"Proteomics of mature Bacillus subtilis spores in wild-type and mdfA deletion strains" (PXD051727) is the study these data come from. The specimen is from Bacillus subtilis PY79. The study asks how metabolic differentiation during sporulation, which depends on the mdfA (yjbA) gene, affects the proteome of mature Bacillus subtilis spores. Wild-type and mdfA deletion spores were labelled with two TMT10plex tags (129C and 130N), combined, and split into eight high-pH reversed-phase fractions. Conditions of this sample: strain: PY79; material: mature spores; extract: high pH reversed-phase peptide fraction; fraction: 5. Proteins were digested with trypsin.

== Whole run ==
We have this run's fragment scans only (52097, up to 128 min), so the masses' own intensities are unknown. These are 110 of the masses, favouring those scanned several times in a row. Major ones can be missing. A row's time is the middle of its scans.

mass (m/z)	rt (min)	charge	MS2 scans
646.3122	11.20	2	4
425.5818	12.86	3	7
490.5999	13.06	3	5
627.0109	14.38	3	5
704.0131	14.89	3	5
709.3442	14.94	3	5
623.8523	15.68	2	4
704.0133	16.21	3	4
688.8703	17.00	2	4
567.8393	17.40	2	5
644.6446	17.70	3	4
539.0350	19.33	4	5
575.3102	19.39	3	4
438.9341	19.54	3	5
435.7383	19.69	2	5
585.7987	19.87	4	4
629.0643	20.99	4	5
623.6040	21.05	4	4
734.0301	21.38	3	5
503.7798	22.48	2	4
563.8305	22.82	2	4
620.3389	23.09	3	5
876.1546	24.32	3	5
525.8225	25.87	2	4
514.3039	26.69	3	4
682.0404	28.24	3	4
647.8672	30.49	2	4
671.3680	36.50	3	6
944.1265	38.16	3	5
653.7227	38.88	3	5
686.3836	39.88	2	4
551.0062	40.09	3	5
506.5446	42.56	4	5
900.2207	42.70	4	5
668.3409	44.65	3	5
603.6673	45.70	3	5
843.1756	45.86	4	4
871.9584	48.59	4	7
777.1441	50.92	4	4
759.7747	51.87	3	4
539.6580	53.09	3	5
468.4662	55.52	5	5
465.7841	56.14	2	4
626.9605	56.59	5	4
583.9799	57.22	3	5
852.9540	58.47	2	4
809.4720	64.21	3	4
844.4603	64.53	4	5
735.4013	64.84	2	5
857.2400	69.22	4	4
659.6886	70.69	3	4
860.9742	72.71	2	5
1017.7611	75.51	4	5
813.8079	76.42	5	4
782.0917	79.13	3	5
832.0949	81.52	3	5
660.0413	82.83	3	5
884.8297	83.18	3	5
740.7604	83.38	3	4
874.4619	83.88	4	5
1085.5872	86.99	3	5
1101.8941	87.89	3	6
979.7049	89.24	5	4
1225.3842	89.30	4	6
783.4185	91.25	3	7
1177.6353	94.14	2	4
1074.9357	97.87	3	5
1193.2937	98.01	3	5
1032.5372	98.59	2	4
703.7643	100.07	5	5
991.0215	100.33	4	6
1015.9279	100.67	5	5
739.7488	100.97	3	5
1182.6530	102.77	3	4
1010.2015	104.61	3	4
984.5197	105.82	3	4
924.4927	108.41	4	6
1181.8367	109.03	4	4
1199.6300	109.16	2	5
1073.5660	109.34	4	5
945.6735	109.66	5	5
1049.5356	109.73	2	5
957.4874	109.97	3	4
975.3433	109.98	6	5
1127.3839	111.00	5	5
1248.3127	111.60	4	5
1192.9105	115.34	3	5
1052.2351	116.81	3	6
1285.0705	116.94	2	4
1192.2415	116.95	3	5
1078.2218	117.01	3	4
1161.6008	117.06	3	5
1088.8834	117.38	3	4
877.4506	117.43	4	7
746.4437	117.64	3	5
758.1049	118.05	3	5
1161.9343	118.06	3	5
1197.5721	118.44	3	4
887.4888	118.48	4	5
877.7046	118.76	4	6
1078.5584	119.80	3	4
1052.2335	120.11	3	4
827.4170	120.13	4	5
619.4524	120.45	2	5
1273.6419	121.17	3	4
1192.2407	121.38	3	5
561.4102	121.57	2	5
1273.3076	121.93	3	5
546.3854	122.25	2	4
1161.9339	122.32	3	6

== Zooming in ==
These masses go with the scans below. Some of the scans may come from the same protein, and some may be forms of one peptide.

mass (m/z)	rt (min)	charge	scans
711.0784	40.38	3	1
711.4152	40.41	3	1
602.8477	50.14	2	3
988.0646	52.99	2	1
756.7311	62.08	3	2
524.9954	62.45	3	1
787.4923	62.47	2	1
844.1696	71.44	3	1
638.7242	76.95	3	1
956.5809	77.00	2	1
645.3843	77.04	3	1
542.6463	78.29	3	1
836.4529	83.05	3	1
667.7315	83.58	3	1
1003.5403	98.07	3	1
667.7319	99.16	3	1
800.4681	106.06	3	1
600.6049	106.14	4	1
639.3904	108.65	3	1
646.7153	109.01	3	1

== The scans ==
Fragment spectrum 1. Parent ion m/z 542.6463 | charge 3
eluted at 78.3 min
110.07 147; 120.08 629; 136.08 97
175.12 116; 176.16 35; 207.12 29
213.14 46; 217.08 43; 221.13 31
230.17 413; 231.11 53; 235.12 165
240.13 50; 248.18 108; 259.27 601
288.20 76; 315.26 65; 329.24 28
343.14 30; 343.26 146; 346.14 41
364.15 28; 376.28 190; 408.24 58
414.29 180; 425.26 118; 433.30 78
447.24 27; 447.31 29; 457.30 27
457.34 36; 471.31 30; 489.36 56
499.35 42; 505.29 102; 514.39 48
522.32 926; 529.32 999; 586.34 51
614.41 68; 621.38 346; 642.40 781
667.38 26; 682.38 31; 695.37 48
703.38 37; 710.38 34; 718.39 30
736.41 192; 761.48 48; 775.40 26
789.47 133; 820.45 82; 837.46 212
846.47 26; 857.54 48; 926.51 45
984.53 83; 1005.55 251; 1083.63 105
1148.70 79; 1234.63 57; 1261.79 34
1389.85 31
Fragment annotation: 175.12 y_1, 288.20 y_2, 425.26 y_3, 213.14 y_3++, 522.32 y_4, 621.38 y_5, 736.41 y_6, 837.46 y_7, 984.53 y_8, 343.26 b_1, 414.29 b_2, 529.32 b_3, 642.40 b_4, 789.47 b_5, 1005.55 b_7, 408.24 y_3-NH3, 505.29 y_4-NH3, 315.26 a_1, 614.41 a_4, 761.48 a_5, 207.12 int PH-CO, 217.08 int TD, 235.12 int PH, 346.14 int FTD-H2O, 364.15 int FTD, 110.07 imm. H, 120.08 imm. F, 230.17 tag ion
First choice: (tmt)-IAN(deam)LFTDVPHLR
Confidence: 99%
Alternatives: none close
From: Protein EcsB (ecsB, P55340)

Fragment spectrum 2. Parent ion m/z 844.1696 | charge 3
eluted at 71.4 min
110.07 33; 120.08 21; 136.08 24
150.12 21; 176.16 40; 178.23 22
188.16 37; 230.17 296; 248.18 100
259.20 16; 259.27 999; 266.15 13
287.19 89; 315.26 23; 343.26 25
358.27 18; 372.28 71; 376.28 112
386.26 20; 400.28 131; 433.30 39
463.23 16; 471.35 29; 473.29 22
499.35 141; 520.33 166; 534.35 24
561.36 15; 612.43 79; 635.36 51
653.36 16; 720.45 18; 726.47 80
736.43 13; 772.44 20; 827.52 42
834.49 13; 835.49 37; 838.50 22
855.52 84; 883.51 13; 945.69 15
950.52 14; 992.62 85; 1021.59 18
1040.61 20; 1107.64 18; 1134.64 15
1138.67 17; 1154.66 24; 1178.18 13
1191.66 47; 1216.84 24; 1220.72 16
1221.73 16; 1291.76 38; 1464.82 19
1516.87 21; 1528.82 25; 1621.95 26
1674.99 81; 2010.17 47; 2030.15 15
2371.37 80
Fragment annotation: 376.28 y_1, 433.30 y_2, 520.33 y_3, 635.36 y_4, 992.62 y_5, 1107.64 y_6, 1220.72 y_7, 1291.76 y_8, 2030.15 y_15, 287.19 b_1, 400.28 b_2, 499.35 b_3, 612.43 b_4, 726.47 b_5, 855.52 b_6, 1138.67 b_9, 358.27 y_1-H2O, 1021.59 b_8-H2O, 259.20 a_1, 372.28 a_2, 471.35 a_3, 827.52 a_6, 230.17 tag ion, 1221.73 y_7 iso1
First choice: (tmt)-GIVLNEPSVVALDK(tmt)N(deam)SGK(tmt) via the M+2 peak
Confidence: 90%
Alternatives: none close
From: Cell shape-determining protein Mbl (mbl, P39751)

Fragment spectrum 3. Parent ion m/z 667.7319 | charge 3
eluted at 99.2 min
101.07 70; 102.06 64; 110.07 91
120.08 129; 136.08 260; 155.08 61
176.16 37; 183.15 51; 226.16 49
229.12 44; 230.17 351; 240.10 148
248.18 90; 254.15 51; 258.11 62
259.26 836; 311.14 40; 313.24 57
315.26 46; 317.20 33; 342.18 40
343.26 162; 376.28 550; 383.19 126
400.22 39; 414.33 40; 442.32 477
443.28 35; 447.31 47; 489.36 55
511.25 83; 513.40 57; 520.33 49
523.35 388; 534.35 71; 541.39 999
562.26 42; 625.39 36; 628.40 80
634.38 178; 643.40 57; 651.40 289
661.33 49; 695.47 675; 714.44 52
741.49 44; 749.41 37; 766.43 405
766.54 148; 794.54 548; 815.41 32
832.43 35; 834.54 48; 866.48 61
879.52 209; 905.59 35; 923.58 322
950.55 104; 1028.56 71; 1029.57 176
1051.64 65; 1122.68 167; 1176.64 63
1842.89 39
Fragment annotation: 376.28 y_1, 523.35 y_2, 651.40 y_3, 766.43 y_4, 879.52 y_5, 950.55 y_6, 343.26 b_1, 442.32 b_2, 541.39 b_3, 695.47 b_5, 794.54 b_6, 923.58 b_7, 1051.64 b_8, 1122.68 b_9, 634.38 y_3-NH3, 749.41 y_4-NH3, 315.26 a_1, 414.33 a_2, 513.40 a_3, 766.54 a_6, 155.08 int PG, 229.12 int VE, 240.10 int EQ-H2O, 254.15 int VPG, 258.11 int EQ, 383.19 int PGVE, 511.25 int PGVEQ, 101.07 imm. Q, 102.06 imm. E, 120.08 imm. F, 230.17 tag ion
First choice: (tmt)-LVVPGVEQALDQFK(tmt)
Confidence: 99%
Alternatives: none close
From: Small, acid-soluble spore protein D (sspD, P04833)

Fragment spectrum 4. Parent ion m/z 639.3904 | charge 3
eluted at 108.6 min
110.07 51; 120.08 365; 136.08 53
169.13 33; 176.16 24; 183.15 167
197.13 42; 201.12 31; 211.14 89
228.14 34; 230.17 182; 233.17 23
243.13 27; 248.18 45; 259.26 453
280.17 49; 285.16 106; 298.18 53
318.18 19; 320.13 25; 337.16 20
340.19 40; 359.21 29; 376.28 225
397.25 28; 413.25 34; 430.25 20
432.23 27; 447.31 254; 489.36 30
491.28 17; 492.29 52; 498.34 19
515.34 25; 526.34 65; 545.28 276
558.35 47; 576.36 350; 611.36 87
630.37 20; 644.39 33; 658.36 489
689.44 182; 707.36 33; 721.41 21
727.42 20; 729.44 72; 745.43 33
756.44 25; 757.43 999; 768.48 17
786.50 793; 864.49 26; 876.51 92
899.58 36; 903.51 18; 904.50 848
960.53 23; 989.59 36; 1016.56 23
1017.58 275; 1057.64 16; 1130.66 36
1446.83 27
Fragment annotation: 376.28 y_1, 447.31 y_2, 576.36 y_3, 689.44 y_4, 786.50 y_5, 899.58 y_6, 359.21 b_1, 430.25 b_2, 545.28 b_3, 658.36 b_4, 757.43 b_5, 904.50 b_6, 1017.58 b_7, 1130.66 b_8, 558.35 y_3-H2O, 280.17 y_3-NH3++, 768.48 y_5-H2O, 630.37 a_4, 729.44 a_5, 876.51 a_6, 989.59 a_7, 183.15 int LP-CO, 211.14 int LP, 243.13 int LE, 340.19 int PLE, 120.08 imm. F, 230.17 tag ion
First choice: (tmt)-EADLVFLLPLEAK(tmt)
Confidence: 99%
Alternatives: none close
From: Protein EcsB (ecsB, P55340)

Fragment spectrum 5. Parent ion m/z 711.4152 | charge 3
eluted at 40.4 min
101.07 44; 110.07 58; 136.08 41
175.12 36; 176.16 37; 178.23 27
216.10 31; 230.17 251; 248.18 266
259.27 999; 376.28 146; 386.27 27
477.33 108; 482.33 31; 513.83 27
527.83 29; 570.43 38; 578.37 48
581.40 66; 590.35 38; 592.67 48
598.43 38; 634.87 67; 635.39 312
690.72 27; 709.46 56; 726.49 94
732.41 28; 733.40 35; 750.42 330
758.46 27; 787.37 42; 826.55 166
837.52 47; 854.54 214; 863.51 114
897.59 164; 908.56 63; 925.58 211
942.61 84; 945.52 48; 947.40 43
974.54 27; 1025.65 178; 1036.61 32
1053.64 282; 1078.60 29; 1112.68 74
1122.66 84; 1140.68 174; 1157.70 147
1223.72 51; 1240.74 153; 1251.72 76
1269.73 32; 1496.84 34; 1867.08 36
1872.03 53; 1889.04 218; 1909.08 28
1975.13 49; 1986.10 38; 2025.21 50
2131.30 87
Fragment annotation: 376.28 y_1, 477.33 y_2, 578.37 y_3, 635.39 y_4, 750.42 y_5, 863.51 y_6, 1078.60 y_8, 386.27 b_1, 598.43 b_3, 726.49 b_4, 854.54 b_5, 925.58 b_6, 1053.64 b_7, 1140.68 b_8, 634.87 b_9++, 1496.84 b_11, 732.41 y_5-H2O, 733.40 y_5-NH3, 974.54 y_7-NH3, 482.33 b_2-NH3, 581.40 b_3-NH3, 709.46 b_4-NH3, 837.52 b_5-NH3, 908.56 b_6-NH3, 1036.61 b_7-NH3, 1122.66 b_8-H2O, 570.43 a_3, 826.55 a_5, 897.59 a_6, 1025.65 a_7, 1112.68 a_8, 216.10 int QS, 101.07 imm. Q, 230.17 tag ion
First choice: (tmt)-RLVQQAQSQLN(deam)GTTK(tmt) via the M+1 peak
Confidence: 90%
Alternatives: none close
From: Small, acid-soluble spore protein D (sspD, P04833)

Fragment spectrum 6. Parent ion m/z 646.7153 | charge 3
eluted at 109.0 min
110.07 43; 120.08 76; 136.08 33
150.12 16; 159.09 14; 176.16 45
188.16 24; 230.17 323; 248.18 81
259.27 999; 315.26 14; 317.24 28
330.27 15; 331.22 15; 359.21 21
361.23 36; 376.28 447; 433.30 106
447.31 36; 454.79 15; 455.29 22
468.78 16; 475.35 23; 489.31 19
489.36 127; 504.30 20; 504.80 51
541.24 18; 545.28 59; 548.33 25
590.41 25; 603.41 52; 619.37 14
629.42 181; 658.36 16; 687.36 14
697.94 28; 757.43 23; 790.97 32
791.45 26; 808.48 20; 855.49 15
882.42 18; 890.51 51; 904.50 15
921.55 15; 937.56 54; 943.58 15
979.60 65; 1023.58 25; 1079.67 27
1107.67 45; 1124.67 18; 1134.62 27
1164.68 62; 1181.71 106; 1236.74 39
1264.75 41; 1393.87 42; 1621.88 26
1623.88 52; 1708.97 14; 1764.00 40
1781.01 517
Compared with scan 4, this peptide measures about 21.97 Da heavier. The peaks in common include that scan's b_1, b_3, b_4, b_5, b_6, y_1 and y_2. Moved by the same mass: scan 4's y_5 to 808.48.
Fragment annotation: 376.28 y_1, 447.31 y_2, 808.48 y_5, 1181.71 y_8, 1393.87 y_10, 359.21 b_1, 545.28 b_3, 658.36 b_4, 757.43 b_5, 904.50 b_6, 791.45 y_5-NH3, 1164.68 y_8-NH3, 331.22 a_1, 120.08 imm. F, 230.17 tag ion
First choice: (tmt)-EADLVFLLPLEAK(tmt) with a sodium ion in place of a proton (+21.982 Da); the site is not settled
Confidence: 90%
Alternatives: none close
From: Protein EcsB (ecsB, P55340)

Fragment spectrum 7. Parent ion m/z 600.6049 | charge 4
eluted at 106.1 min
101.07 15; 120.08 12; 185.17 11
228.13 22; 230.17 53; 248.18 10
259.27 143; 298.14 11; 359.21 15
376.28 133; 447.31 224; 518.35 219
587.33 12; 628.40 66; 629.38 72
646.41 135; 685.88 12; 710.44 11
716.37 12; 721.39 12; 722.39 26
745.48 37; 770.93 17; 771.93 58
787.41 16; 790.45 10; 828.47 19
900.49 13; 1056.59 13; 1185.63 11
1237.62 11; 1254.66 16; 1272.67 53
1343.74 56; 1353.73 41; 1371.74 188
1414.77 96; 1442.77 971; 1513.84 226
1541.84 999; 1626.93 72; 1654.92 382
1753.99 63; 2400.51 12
Fragment annotation: 376.28 y_1, 447.31 y_2, 518.35 y_3, 646.41 y_4, 745.48 y_5, 359.21 b_1, 587.33 b_3, 716.37 b_4, 787.41 b_5, 900.49 b_6, 1056.59 b_7, 1185.63 b_8, 1272.67 b_9, 1371.74 b_10, 1442.77 b_11, 1541.84 b_12, 1654.92 b_13, 1753.99 b_14, 628.40 y_4-H2O, 629.38 y_4-NH3, 1254.66 b_9-H2O, 1353.73 b_10-H2O, 1343.74 a_10, 1414.77 a_11, 1513.84 a_12, 1626.93 a_13, 228.13 int VQ, 101.07 imm. Q, 230.17 tag ion
First choice: (tmt)-EVEEALRESVAVIVQAAK(tmt)
Confidence: 99%
Alternatives: none close
From: Cell shape-determining protein Mbl (mbl, P39751)

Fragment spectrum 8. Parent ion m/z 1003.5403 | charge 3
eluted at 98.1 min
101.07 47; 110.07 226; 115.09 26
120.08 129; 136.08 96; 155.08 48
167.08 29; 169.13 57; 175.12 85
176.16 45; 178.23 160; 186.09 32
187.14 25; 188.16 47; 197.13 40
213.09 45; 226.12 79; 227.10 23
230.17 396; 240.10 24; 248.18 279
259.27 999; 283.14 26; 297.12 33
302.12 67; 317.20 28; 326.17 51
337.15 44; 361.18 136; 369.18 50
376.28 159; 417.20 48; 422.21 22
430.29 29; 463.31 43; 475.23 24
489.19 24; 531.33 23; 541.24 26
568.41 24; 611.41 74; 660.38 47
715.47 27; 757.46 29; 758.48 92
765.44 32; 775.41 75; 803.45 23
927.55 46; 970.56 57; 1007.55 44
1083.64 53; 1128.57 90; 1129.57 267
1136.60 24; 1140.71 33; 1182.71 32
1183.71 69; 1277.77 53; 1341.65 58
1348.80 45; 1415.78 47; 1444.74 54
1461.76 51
Fragment annotation: none
First choice: unknown

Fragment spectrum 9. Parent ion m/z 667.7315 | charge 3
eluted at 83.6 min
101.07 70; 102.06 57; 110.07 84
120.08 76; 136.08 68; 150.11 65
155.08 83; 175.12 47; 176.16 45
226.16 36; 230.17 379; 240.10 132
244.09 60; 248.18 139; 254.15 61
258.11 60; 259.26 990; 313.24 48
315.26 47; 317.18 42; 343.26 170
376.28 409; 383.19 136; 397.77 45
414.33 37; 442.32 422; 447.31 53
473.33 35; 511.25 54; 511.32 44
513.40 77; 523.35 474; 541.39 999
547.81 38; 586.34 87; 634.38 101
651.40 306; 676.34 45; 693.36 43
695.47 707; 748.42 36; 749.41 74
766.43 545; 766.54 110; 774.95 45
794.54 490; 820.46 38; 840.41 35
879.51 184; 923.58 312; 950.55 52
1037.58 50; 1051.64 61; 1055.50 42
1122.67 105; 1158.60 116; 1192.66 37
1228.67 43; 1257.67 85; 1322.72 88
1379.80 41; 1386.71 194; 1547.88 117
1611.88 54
Same precursor as scan 3, but 16 min earlier. Shared peaks include scan 3's b_8, b_9, y_1, y_2, y_3, y_4, y_5 and y_6.
Fragment annotation: 376.28 y_1, 523.35 y_2, 651.40 y_3, 766.43 y_4, 879.51 y_5, 950.55 y_6, 343.26 b_1, 442.32 b_2, 541.39 b_3, 695.47 b_5, 794.54 b_6, 923.58 b_7, 1051.64 b_8, 1122.67 b_9, 634.38 y_3-NH3, 748.42 y_4-H2O, 749.41 y_4-NH3, 315.26 a_1, 414.33 a_2, 513.40 a_3, 766.54 a_6, 155.08 int PG, 240.10 int EQ-H2O, 244.09 int DQ, 254.15 int VPG, 258.11 int EQ, 383.19 int PGVE, 511.25 int PGVEQ, 101.07 imm. Q, 102.06 imm. E, 120.08 imm. F, 230.17 tag ion
First choice: (tmt)-LVVPGVEQALDQFK(tmt)
Confidence: 99%
Alternatives: none close
From: Small, acid-soluble spore protein D (sspD, P04833)

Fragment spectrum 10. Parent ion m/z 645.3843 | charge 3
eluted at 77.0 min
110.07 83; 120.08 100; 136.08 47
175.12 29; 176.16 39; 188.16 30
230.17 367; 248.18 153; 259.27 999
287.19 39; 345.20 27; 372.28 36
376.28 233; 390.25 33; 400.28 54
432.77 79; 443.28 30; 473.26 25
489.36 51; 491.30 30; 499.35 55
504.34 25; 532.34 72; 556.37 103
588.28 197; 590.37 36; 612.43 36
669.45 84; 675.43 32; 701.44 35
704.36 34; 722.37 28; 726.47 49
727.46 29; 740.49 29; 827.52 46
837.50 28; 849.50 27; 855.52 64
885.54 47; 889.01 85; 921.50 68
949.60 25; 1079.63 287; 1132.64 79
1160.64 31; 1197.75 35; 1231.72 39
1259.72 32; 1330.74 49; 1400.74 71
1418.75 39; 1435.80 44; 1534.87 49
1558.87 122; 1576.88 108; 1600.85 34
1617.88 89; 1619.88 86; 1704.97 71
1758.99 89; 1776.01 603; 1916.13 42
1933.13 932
Fragment annotation: none
First choice: none found

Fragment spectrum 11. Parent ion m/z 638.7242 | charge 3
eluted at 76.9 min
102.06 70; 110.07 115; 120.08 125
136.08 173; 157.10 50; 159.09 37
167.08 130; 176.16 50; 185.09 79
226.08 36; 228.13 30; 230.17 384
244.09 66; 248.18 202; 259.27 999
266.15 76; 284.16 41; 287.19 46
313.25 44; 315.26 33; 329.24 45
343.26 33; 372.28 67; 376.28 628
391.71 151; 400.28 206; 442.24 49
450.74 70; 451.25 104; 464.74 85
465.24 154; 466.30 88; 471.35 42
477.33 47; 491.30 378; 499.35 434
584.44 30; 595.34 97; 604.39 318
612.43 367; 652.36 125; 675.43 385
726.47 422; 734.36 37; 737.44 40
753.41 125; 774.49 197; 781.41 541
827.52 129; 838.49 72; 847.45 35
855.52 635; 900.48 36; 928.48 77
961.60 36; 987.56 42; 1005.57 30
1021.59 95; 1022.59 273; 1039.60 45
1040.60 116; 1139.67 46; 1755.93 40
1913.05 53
Fragment annotation: 376.28 y_1, 491.30 y_2, 604.39 y_3, 675.43 y_4, 774.49 y_5, 287.19 b_1, 400.28 b_2, 499.35 b_3, 612.43 b_4, 726.47 b_5, 855.52 b_6, 1039.60 b_8, 838.49 b_6-NH3, 1021.59 b_8-H2O, 372.28 a_2, 471.35 a_3, 584.44 a_4, 827.52 a_6, 157.10 int PS-CO, 167.08 int PS-H2O, 185.09 int PS, 226.08 int NE-H2O, 228.13 int LN, 244.09 int NE, 266.15 int PSV-H2O, 284.16 int PSV, 102.06 imm. E, 230.17 tag ion, 1022.59 b_8-H2O iso1, 1040.60 b_8 iso1
First choice: (tmt)-GIVLNEPSVVALDK(tmt) via the M+2 peak
Confidence: 99%
Alternatives: none close
From: Cell shape-determining protein Mbl (mbl, P39751)

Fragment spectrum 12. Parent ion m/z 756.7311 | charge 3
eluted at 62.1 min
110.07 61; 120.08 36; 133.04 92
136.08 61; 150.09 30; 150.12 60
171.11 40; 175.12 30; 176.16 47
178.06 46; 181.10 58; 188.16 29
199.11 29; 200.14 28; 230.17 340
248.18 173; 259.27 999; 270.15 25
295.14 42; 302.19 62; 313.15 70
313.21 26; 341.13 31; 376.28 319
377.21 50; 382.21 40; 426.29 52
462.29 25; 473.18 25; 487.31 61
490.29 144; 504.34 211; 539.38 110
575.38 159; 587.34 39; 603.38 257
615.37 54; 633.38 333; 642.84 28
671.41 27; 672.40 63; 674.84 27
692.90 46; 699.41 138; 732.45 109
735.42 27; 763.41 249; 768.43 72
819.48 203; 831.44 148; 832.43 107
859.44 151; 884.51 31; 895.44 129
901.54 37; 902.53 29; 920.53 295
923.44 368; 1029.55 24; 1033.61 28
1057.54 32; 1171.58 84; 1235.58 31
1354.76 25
Fragment annotation: 376.28 y_1, 504.34 y_2, 633.38 y_3, 732.45 y_4, 819.48 y_5, 920.53 y_6, 1033.61 y_7, 377.21 b_1, 490.29 b_2, 603.38 b_3, 763.41 b_4, 923.44 b_5, 1235.58 b_8, 487.31 y_2-NH3, 615.37 y_3-H2O, 426.29 b_2-CH4SO, 539.38 b_3-CH4SO, 699.41 b_4-CH4SO, 859.44 b_5-CH4SO, 1057.54 b_7-CH4SO, 1171.58 b_8-CH4SO, 462.29 a_2, 575.38 a_3, 735.42 a_4, 895.44 a_5, 171.11 int PT-CO, 181.10 int PT-H2O, 199.11 int PT, 295.14 int PTN-H2O, 313.15 int PTN, 473.18 int C(cam)PTN, 133.04 imm. C(cam), 230.17 tag ion
First choice: (tmt)-M(ox)LIC(cam)C(cam)PTNITSVEQK(tmt)
Confidence: 99%
Alternatives: none close
From: Cell shape-determining protein Mbl (mbl, P39751)

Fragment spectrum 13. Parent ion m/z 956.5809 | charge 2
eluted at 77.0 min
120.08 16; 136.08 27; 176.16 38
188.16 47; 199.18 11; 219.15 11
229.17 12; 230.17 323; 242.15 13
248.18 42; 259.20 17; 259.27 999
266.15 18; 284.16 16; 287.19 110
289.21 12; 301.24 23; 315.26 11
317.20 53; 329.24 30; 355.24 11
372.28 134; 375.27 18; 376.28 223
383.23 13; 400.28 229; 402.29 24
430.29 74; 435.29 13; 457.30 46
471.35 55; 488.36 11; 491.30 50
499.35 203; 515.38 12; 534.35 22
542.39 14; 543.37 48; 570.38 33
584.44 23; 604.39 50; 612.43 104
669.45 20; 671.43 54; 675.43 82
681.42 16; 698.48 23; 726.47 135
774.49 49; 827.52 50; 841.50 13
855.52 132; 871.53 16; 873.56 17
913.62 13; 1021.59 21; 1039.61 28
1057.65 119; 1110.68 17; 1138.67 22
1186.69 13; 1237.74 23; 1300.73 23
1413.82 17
Fragment annotation: 376.28 y_1, 491.30 y_2, 604.39 y_3, 675.43 y_4, 774.49 y_5, 873.56 y_6, 1057.65 y_8, 1186.69 y_9, 1300.73 y_10, 1413.82 y_11, 287.19 b_1, 400.28 b_2, 499.35 b_3, 612.43 b_4, 726.47 b_5, 855.52 b_6, 1039.61 b_8, 1138.67 b_9, 1237.74 b_10, 1021.59 b_8-H2O, 259.20 a_1, 372.28 a_2, 471.35 a_3, 584.44 a_4, 698.48 a_5, 827.52 a_6, 1110.68 a_9, 266.15 int PSV-H2O, 284.16 int PSV, 383.23 int PSVV, 230.17 tag ion
First choice: (tmt)-GIVLNEPSVVALDK(tmt)
Confidence: 99%
Alternatives: none close
From: Cell shape-determining protein Mbl (mbl, P39751)

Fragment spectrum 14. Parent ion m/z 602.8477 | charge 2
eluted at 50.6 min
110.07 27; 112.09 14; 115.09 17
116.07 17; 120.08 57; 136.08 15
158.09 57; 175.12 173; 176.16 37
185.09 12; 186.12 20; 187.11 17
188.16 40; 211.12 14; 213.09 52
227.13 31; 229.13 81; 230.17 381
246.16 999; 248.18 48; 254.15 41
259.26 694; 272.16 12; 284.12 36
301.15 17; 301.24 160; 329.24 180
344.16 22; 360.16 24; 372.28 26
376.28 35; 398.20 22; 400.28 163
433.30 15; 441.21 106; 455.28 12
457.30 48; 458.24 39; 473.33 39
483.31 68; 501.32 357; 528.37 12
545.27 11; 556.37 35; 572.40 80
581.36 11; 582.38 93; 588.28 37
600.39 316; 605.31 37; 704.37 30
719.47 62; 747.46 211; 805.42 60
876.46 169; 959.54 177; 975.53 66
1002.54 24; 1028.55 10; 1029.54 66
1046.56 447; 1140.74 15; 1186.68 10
Fragment annotation: 175.12 y_1, 246.16 y_2, 458.24 y_4, 605.31 y_5, 704.37 y_6, 805.42 y_7, 876.46 y_8, 329.24 b_1, 400.28 b_2, 501.32 b_3, 600.39 b_4, 747.46 b_5, 959.54 b_7, 158.09 y_1-NH3, 229.13 y_2-NH3, 344.16 y_3-NH3, 441.21 y_4-NH3, 588.28 y_5-NH3, 483.31 b_3-H2O, 582.38 b_4-H2O, 301.24 a_1, 372.28 a_2, 473.33 a_3, 572.40 a_4, 719.47 a_5, 185.09 int PD-CO, 213.09 int PD, 254.15 int ATV-H2O, 272.16 int ATV, 284.12 int PDA, 360.16 int FPD, 112.09 imm. R-NH3, 120.08 imm. F, 230.17 tag ion
First choice: (tmt)-VATVFPDAR
Confidence: 99%
Alternatives: none close
From: Cell shape-determining protein Mbl (mbl, P39751)

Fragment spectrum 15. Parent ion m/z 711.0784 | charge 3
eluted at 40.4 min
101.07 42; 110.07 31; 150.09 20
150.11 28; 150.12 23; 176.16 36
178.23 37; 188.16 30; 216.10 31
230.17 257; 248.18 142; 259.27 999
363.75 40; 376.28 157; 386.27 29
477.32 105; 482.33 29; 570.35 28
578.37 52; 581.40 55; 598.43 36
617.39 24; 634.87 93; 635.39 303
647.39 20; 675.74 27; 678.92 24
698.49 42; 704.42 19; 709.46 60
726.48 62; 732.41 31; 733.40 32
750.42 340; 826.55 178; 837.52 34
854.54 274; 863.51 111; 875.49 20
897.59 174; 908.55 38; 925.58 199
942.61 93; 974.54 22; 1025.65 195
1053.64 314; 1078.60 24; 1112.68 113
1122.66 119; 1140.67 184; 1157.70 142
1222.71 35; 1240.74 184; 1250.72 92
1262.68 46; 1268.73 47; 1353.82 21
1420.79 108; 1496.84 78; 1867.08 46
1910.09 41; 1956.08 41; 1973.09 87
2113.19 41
Fragment annotation: 376.28 y_1, 477.32 y_2, 578.37 y_3, 635.39 y_4, 750.42 y_5, 863.51 y_6, 1078.60 y_8, 386.27 b_1, 598.43 b_3, 726.48 b_4, 363.75 b_4++, 854.54 b_5, 925.58 b_6, 1053.64 b_7, 1140.67 b_8, 1268.73 b_9, 634.87 b_9++, 1496.84 b_11, 617.39 y_4-H2O, 732.41 y_5-H2O, 733.40 y_5-NH3, 974.54 y_7-NH3, 482.33 b_2-NH3, 581.40 b_3-NH3, 709.46 b_4-NH3, 837.52 b_5-NH3, 908.55 b_6-NH3, 1122.66 b_8-H2O, 1250.72 b_9-H2O, 698.49 a_4, 826.55 a_5, 897.59 a_6, 1025.65 a_7, 1112.68 a_8, 1240.74 a_9, 216.10 int QS, 101.07 imm. Q, 230.17 tag ion
First choice: (tmt)-RLVQQAQSQLN(deam)GTTK(tmt)
Confidence: 99%
Alternatives: none close
From: Small, acid-soluble spore protein D (sspD, P04833)

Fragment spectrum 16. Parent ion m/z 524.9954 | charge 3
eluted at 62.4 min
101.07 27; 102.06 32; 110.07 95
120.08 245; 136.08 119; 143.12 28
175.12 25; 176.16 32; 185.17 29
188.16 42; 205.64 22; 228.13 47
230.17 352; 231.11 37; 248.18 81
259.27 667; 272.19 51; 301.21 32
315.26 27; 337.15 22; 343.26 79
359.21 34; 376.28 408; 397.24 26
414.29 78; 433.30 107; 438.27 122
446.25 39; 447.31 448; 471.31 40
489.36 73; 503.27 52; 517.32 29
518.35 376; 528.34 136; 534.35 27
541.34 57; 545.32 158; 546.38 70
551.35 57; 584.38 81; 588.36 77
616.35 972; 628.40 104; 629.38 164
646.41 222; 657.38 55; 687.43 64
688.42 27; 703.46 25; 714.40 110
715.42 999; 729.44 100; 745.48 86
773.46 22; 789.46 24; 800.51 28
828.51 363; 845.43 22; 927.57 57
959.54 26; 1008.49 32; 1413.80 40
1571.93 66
Compared with scan 7, this peptide measures about 826.43 Da lighter. The peaks in common include scan 7's b_1, y_1, y_2, y_3, y_4 and y_5. Shifted by that mass: scan 7's b_9 to 446.25 (b_2 here), b_10 to 545.32 (b_3 here), b_11 to 616.35 (b_4 here), b_12 to 715.42 (b_5 here), b_13 to 828.51 (b_6 here).
Fragment annotation: 376.28 y_1, 447.31 y_2, 518.35 y_3, 646.41 y_4, 745.48 y_5, 359.21 b_1, 446.25 b_2, 545.32 b_3, 616.35 b_4, 715.42 b_5, 828.51 b_6, 927.57 b_7, 628.40 y_4-H2O, 629.38 y_4-NH3, 517.32 a_3, 588.36 a_4, 687.43 a_5, 800.51 a_6, 228.13 int VQ, 101.07 imm. Q, 102.06 imm. E, 230.17 tag ion
First choice: (tmt)-ESVAVIVQAAK(tmt)
Confidence: 99%
Alternatives: none close
From: Cell shape-determining protein Mbl (mbl, P39751)

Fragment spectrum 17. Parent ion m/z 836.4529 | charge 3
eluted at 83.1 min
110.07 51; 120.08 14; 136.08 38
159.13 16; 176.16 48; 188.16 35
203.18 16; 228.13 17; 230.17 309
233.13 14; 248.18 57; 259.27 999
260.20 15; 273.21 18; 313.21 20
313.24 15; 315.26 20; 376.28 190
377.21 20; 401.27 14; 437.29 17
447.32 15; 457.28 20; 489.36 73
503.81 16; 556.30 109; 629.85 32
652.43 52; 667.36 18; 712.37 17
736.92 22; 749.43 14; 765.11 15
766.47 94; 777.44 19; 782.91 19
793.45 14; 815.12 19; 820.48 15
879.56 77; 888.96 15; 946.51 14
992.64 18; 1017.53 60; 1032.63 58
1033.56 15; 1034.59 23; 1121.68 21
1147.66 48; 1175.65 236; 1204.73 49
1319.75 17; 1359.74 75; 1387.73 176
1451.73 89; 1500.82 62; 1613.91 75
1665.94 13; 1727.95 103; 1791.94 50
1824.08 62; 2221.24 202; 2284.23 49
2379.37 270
Fragment annotation: 376.28 y_1, 489.36 y_2, 652.43 y_3, 766.47 y_4, 879.56 y_5, 992.64 y_6, 1121.68 y_7, 377.21 b_1, 1204.73 y_8-CH4SO, 1319.75 y_9-CH4SO, 1824.08 y_11-CH4SO, 556.30 b_4-CH4SO, 1175.65 b_7-CH4SO, 1451.73 b_9-CH4SO, 1791.94 b_12-CH4SO, 815.12 parent-CH4SO+++, 120.08 imm. F, 136.08 imm. Y, 230.17 tag ion
First choice: (tmt)-M(ox)AGDK(tmt)FDM(ox)EILNYIK(tmt)
Confidence: 90%
Alternatives: none close
From: Cell shape-determining protein Mbl (mbl, P39751)

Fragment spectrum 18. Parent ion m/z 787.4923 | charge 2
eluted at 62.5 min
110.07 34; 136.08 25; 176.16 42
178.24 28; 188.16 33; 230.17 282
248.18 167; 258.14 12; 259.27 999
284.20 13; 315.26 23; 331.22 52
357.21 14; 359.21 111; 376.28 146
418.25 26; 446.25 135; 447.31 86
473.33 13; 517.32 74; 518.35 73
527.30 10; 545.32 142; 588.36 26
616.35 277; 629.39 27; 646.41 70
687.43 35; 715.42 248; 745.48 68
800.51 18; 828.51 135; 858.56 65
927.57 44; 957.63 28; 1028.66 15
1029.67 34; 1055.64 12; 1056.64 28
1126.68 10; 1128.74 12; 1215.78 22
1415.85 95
Fragment annotation: 376.28 y_1, 447.31 y_2, 518.35 y_3, 646.41 y_4, 745.48 y_5, 858.56 y_6, 957.63 y_7, 1028.66 y_8, 359.21 b_1, 446.25 b_2, 545.32 b_3, 616.35 b_4, 715.42 b_5, 828.51 b_6, 927.57 b_7, 1055.64 b_8, 1126.68 b_9, 629.39 y_4-NH3, 527.30 b_3-H2O, 331.22 a_1, 418.25 a_2, 517.32 a_3, 588.36 a_4, 687.43 a_5, 800.51 a_6, 258.14 int SVA, 284.20 int AVI, 357.21 int SVAV, 230.17 tag ion, 1029.67 y_8 iso1, 1056.64 b_8 iso1
First choice: (tmt)-ESVAVIVQAAK(tmt) via the M+1 peak
Confidence: 99%
Alternatives: none close
From: Cell shape-determining protein Mbl (mbl, P39751)

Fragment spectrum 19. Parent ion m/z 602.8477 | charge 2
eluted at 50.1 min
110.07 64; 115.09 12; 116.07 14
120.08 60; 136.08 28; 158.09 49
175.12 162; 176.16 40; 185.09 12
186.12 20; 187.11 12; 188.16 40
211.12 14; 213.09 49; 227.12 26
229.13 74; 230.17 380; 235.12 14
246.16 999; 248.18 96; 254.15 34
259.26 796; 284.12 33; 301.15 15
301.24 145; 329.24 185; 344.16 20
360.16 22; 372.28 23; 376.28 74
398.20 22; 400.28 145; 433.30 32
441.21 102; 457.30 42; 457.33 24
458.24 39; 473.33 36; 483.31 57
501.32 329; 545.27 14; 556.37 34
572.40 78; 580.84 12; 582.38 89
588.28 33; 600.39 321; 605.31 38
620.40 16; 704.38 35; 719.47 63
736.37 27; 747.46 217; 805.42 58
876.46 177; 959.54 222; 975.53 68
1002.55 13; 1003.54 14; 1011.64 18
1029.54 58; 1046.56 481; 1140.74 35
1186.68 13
The same precursor as scan 14. Recurring here: that scan's b_7, y_1, y_2, y_4, y_5, y_6, y_7 and y_8.
Fragment annotation: 175.12 y_1, 246.16 y_2, 458.24 y_4, 605.31 y_5, 704.38 y_6, 805.42 y_7, 876.46 y_8, 329.24 b_1, 400.28 b_2, 501.32 b_3, 600.39 b_4, 747.46 b_5, 959.54 b_7, 158.09 y_1-NH3, 229.13 y_2-NH3, 344.16 y_3-NH3, 441.21 y_4-NH3, 588.28 y_5-NH3, 483.31 b_3-H2O, 582.38 b_4-H2O, 301.24 a_1, 372.28 a_2, 473.33 a_3, 572.40 a_4, 719.47 a_5, 185.09 int PD-CO, 213.09 int PD, 284.12 int PDA, 360.16 int FPD, 120.08 imm. F, 230.17 tag ion
First choice: (tmt)-VATVFPDAR
Confidence: 99%
Alternatives: none close
From: Cell shape-determining protein Mbl (mbl, P39751)

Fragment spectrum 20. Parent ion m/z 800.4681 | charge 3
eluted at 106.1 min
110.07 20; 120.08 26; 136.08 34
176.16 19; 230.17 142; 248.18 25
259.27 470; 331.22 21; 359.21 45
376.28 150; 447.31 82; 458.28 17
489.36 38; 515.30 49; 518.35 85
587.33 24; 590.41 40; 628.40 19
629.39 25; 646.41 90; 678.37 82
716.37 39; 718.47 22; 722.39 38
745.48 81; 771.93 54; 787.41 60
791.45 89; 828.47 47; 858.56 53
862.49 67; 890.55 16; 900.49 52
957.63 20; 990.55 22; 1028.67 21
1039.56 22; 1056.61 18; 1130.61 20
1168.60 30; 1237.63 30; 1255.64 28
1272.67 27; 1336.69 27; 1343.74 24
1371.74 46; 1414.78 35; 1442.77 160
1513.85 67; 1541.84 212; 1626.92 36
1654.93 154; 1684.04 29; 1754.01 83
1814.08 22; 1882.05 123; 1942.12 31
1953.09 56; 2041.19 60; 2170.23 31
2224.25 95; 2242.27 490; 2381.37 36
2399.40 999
The same neutral mass as scan 7, at another charge and at about the same time. Shared peaks include scan 7's b_12, b_13, b_14, y_1, y_2, y_3, y_4 and y_5.
Fragment annotation: 376.28 y_1, 447.31 y_2, 518.35 y_3, 646.41 y_4, 745.48 y_5, 858.56 y_6, 957.63 y_7, 1028.67 y_8, 1684.04 y_14, 1942.12 y_16, 2041.19 y_17, 359.21 b_1, 458.28 b_2, 587.33 b_3, 716.37 b_4, 787.41 b_5, 900.49 b_6, 1272.67 b_9, 1371.74 b_10, 1442.77 b_11, 1541.84 b_12, 1654.93 b_13, 1754.01 b_14, 1882.05 b_15, 1953.09 b_16, 628.40 y_4-H2O, 629.39 y_4-NH3, 1039.56 b_7-NH3, 1168.60 b_8-NH3, 1255.64 b_9-NH3, 331.22 a_1, 1343.74 a_10, 1414.78 a_11, 1513.85 a_12, 1626.92 a_13, 2399.40 parent, 230.17 tag ion
First choice: (tmt)-EVEEALRESVAVIVQAAK(tmt)
Confidence: 99%
Alternatives: none close
From: Cell shape-determining protein Mbl (mbl, P39751)
Probably co-isolated: (tmt)-GIDYLAQGTLYTDIIESGTATAQTIK(tmt) (4+, m/z 801.19): 489.36 y_2, 515.30 b_3, 590.41 y_3, 678.37 b_4, 718.47 y_4, 791.45 b_5, 862.49 b_6, 890.55 y_6, 990.55 b_7

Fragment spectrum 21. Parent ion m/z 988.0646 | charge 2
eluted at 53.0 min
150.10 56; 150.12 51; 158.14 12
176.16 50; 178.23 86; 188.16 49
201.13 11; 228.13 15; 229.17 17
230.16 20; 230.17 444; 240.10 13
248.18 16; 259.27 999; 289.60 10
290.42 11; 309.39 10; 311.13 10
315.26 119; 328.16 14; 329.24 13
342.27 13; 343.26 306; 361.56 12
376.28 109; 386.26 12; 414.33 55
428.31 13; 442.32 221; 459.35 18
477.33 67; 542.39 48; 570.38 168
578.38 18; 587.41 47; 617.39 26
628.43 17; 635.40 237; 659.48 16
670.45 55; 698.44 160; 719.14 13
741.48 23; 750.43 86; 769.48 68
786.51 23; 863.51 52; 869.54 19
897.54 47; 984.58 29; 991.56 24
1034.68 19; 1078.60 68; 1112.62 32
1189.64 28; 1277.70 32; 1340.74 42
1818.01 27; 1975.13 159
Relative to scan 15, the neutral mass is about 156.10 Da lighter. The peaks in common include scan 15's y_1, y_2, y_3, y_4, y_5, y_6 and y_8. Shifted by that mass: that scan's b_3 to 442.32 (b_2 here), b_4 to 570.38 (b_3 here), b_5 to 698.44 (b_4 here), b_6 to 769.48 (b_5 here), b_7 to 897.54 (b_6 here).
Fragment annotation: 376.28 y_1, 477.33 y_2, 578.38 y_3, 635.40 y_4, 750.43 y_5, 863.51 y_6, 991.56 y_7, 1078.60 y_8, 1277.70 y_10, 343.26 b_1, 442.32 b_2, 570.38 b_3, 698.44 b_4, 769.48 b_5, 897.54 b_6, 984.58 b_7, 1112.62 b_8, 1340.74 b_10, 617.39 y_4-H2O, 1189.64 y_9-NH3, 315.26 a_1, 414.33 a_2, 542.39 a_3, 670.45 a_4, 741.48 a_5, 869.54 a_6, 1975.13 parent, 228.13 int VQ, 328.16 int QQA, 230.17 tag ion
First choice: (tmt)-LVQQAQSQLN(deam)GTTK(tmt)
Confidence: 99%
Alternatives: none close
From: Small, acid-soluble spore protein D (sspD, P04833)

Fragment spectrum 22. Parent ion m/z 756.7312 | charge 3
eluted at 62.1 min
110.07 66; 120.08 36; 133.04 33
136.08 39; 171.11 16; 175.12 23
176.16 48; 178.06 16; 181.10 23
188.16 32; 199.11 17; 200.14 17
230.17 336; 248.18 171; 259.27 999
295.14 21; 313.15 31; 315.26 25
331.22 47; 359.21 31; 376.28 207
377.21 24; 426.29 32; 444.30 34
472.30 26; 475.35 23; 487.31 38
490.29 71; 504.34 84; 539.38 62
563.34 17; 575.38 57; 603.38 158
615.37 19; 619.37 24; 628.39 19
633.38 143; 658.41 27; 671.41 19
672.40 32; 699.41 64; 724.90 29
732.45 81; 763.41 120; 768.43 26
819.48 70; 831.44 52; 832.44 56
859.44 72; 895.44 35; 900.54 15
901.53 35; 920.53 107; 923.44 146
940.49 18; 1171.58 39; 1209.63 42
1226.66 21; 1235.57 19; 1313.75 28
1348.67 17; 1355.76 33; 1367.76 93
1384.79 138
Same precursor as scan 12 and at about the same time. Recurring here: that scan's b_5, b_8, y_1, y_2, y_3, y_4, y_5 and y_6.
Fragment annotation: 376.28 y_1, 504.34 y_2, 633.38 y_3, 732.45 y_4, 819.48 y_5, 920.53 y_6, 377.21 b_1, 490.29 b_2, 603.38 b_3, 763.41 b_4, 923.44 b_5, 1235.57 b_8, 1348.67 b_9, 487.31 y_2-NH3, 615.37 y_3-H2O, 426.29 b_2-CH4SO, 539.38 b_3-CH4SO, 699.41 b_4-CH4SO, 859.44 b_5-CH4SO, 1171.58 b_8-CH4SO, 575.38 a_3, 895.44 a_5, 295.14 int PTN-H2O, 313.15 int PTN, 133.04 imm. C(cam), 230.17 tag ion
First choice: (tmt)-M(ox)LIC(cam)C(cam)PTNITSVEQK(tmt)
Confidence: 99%
Alternatives: none close
From: Cell shape-determining protein Mbl (mbl, P39751)

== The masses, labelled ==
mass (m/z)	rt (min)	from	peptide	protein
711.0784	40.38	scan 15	(tmt)-RLVQQAQSQLN(deam)GTTK(tmt)	sspD
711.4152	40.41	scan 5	(tmt)-RLVQQAQSQLN(deam)GTTK(tmt) via the M+1 peak	sspD
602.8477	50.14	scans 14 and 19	(tmt)-VATVFPDAR	mbl
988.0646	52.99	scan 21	(tmt)-LVQQAQSQLN(deam)GTTK(tmt)	sspD
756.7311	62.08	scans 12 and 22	(tmt)-M(ox)LIC(cam)C(cam)PTNITSVEQK(tmt)	mbl
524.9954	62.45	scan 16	(tmt)-ESVAVIVQAAK(tmt)	mbl
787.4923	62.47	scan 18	(tmt)-ESVAVIVQAAK(tmt) via the M+1 peak	mbl
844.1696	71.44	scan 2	(tmt)-GIVLNEPSVVALDK(tmt)N(deam)SGK(tmt) via the M+2 peak	mbl
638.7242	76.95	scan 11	(tmt)-GIVLNEPSVVALDK(tmt) via the M+2 peak	mbl
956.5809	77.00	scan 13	(tmt)-GIVLNEPSVVALDK(tmt)	mbl
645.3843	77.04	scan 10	unlabelled	-
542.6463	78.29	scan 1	(tmt)-IAN(deam)LFTDVPHLR	ecsB
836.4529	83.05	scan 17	(tmt)-M(ox)AGDK(tmt)FDM(ox)EILNYIK(tmt)	mbl
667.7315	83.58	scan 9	(tmt)-LVVPGVEQALDQFK(tmt)	sspD
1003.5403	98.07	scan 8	unlabelled	-
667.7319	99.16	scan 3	(tmt)-LVVPGVEQALDQFK(tmt)	sspD
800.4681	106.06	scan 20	(tmt)-EVEEALRESVAVIVQAAK(tmt)	mbl
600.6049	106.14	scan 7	(tmt)-EVEEALRESVAVIVQAAK(tmt)	mbl
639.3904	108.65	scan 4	(tmt)-EADLVFLLPLEAK(tmt)	ecsB
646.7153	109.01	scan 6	(tmt)-EADLVFLLPLEAK(tmt) with a sodium ion in place of a proton (+21.982 Da) (unlocalised)	ecsB

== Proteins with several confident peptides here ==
- Scans 1, 4 and 6: 2 peptides of Protein EcsB (ecsB, P55340). These scans cover residues 82-94 and 235-246 of its 408 residues.
- Scans 2, 7, 11, 12, 13, 14, 16, 17, 18, 19, 20 and 22: 7 peptides of Cell shape-determining protein Mbl (mbl, P39751). These scans cover residues 23-40, 98-112, 177-191, 210-218 and 243-260 of its 333 residues.
- Scans 3, 5, 9, 15 and 21: 3 peptides of Small, acid-soluble spore protein D (sspD, P04833). These scans cover residues 7-20 and 50-64 of its 64 residues.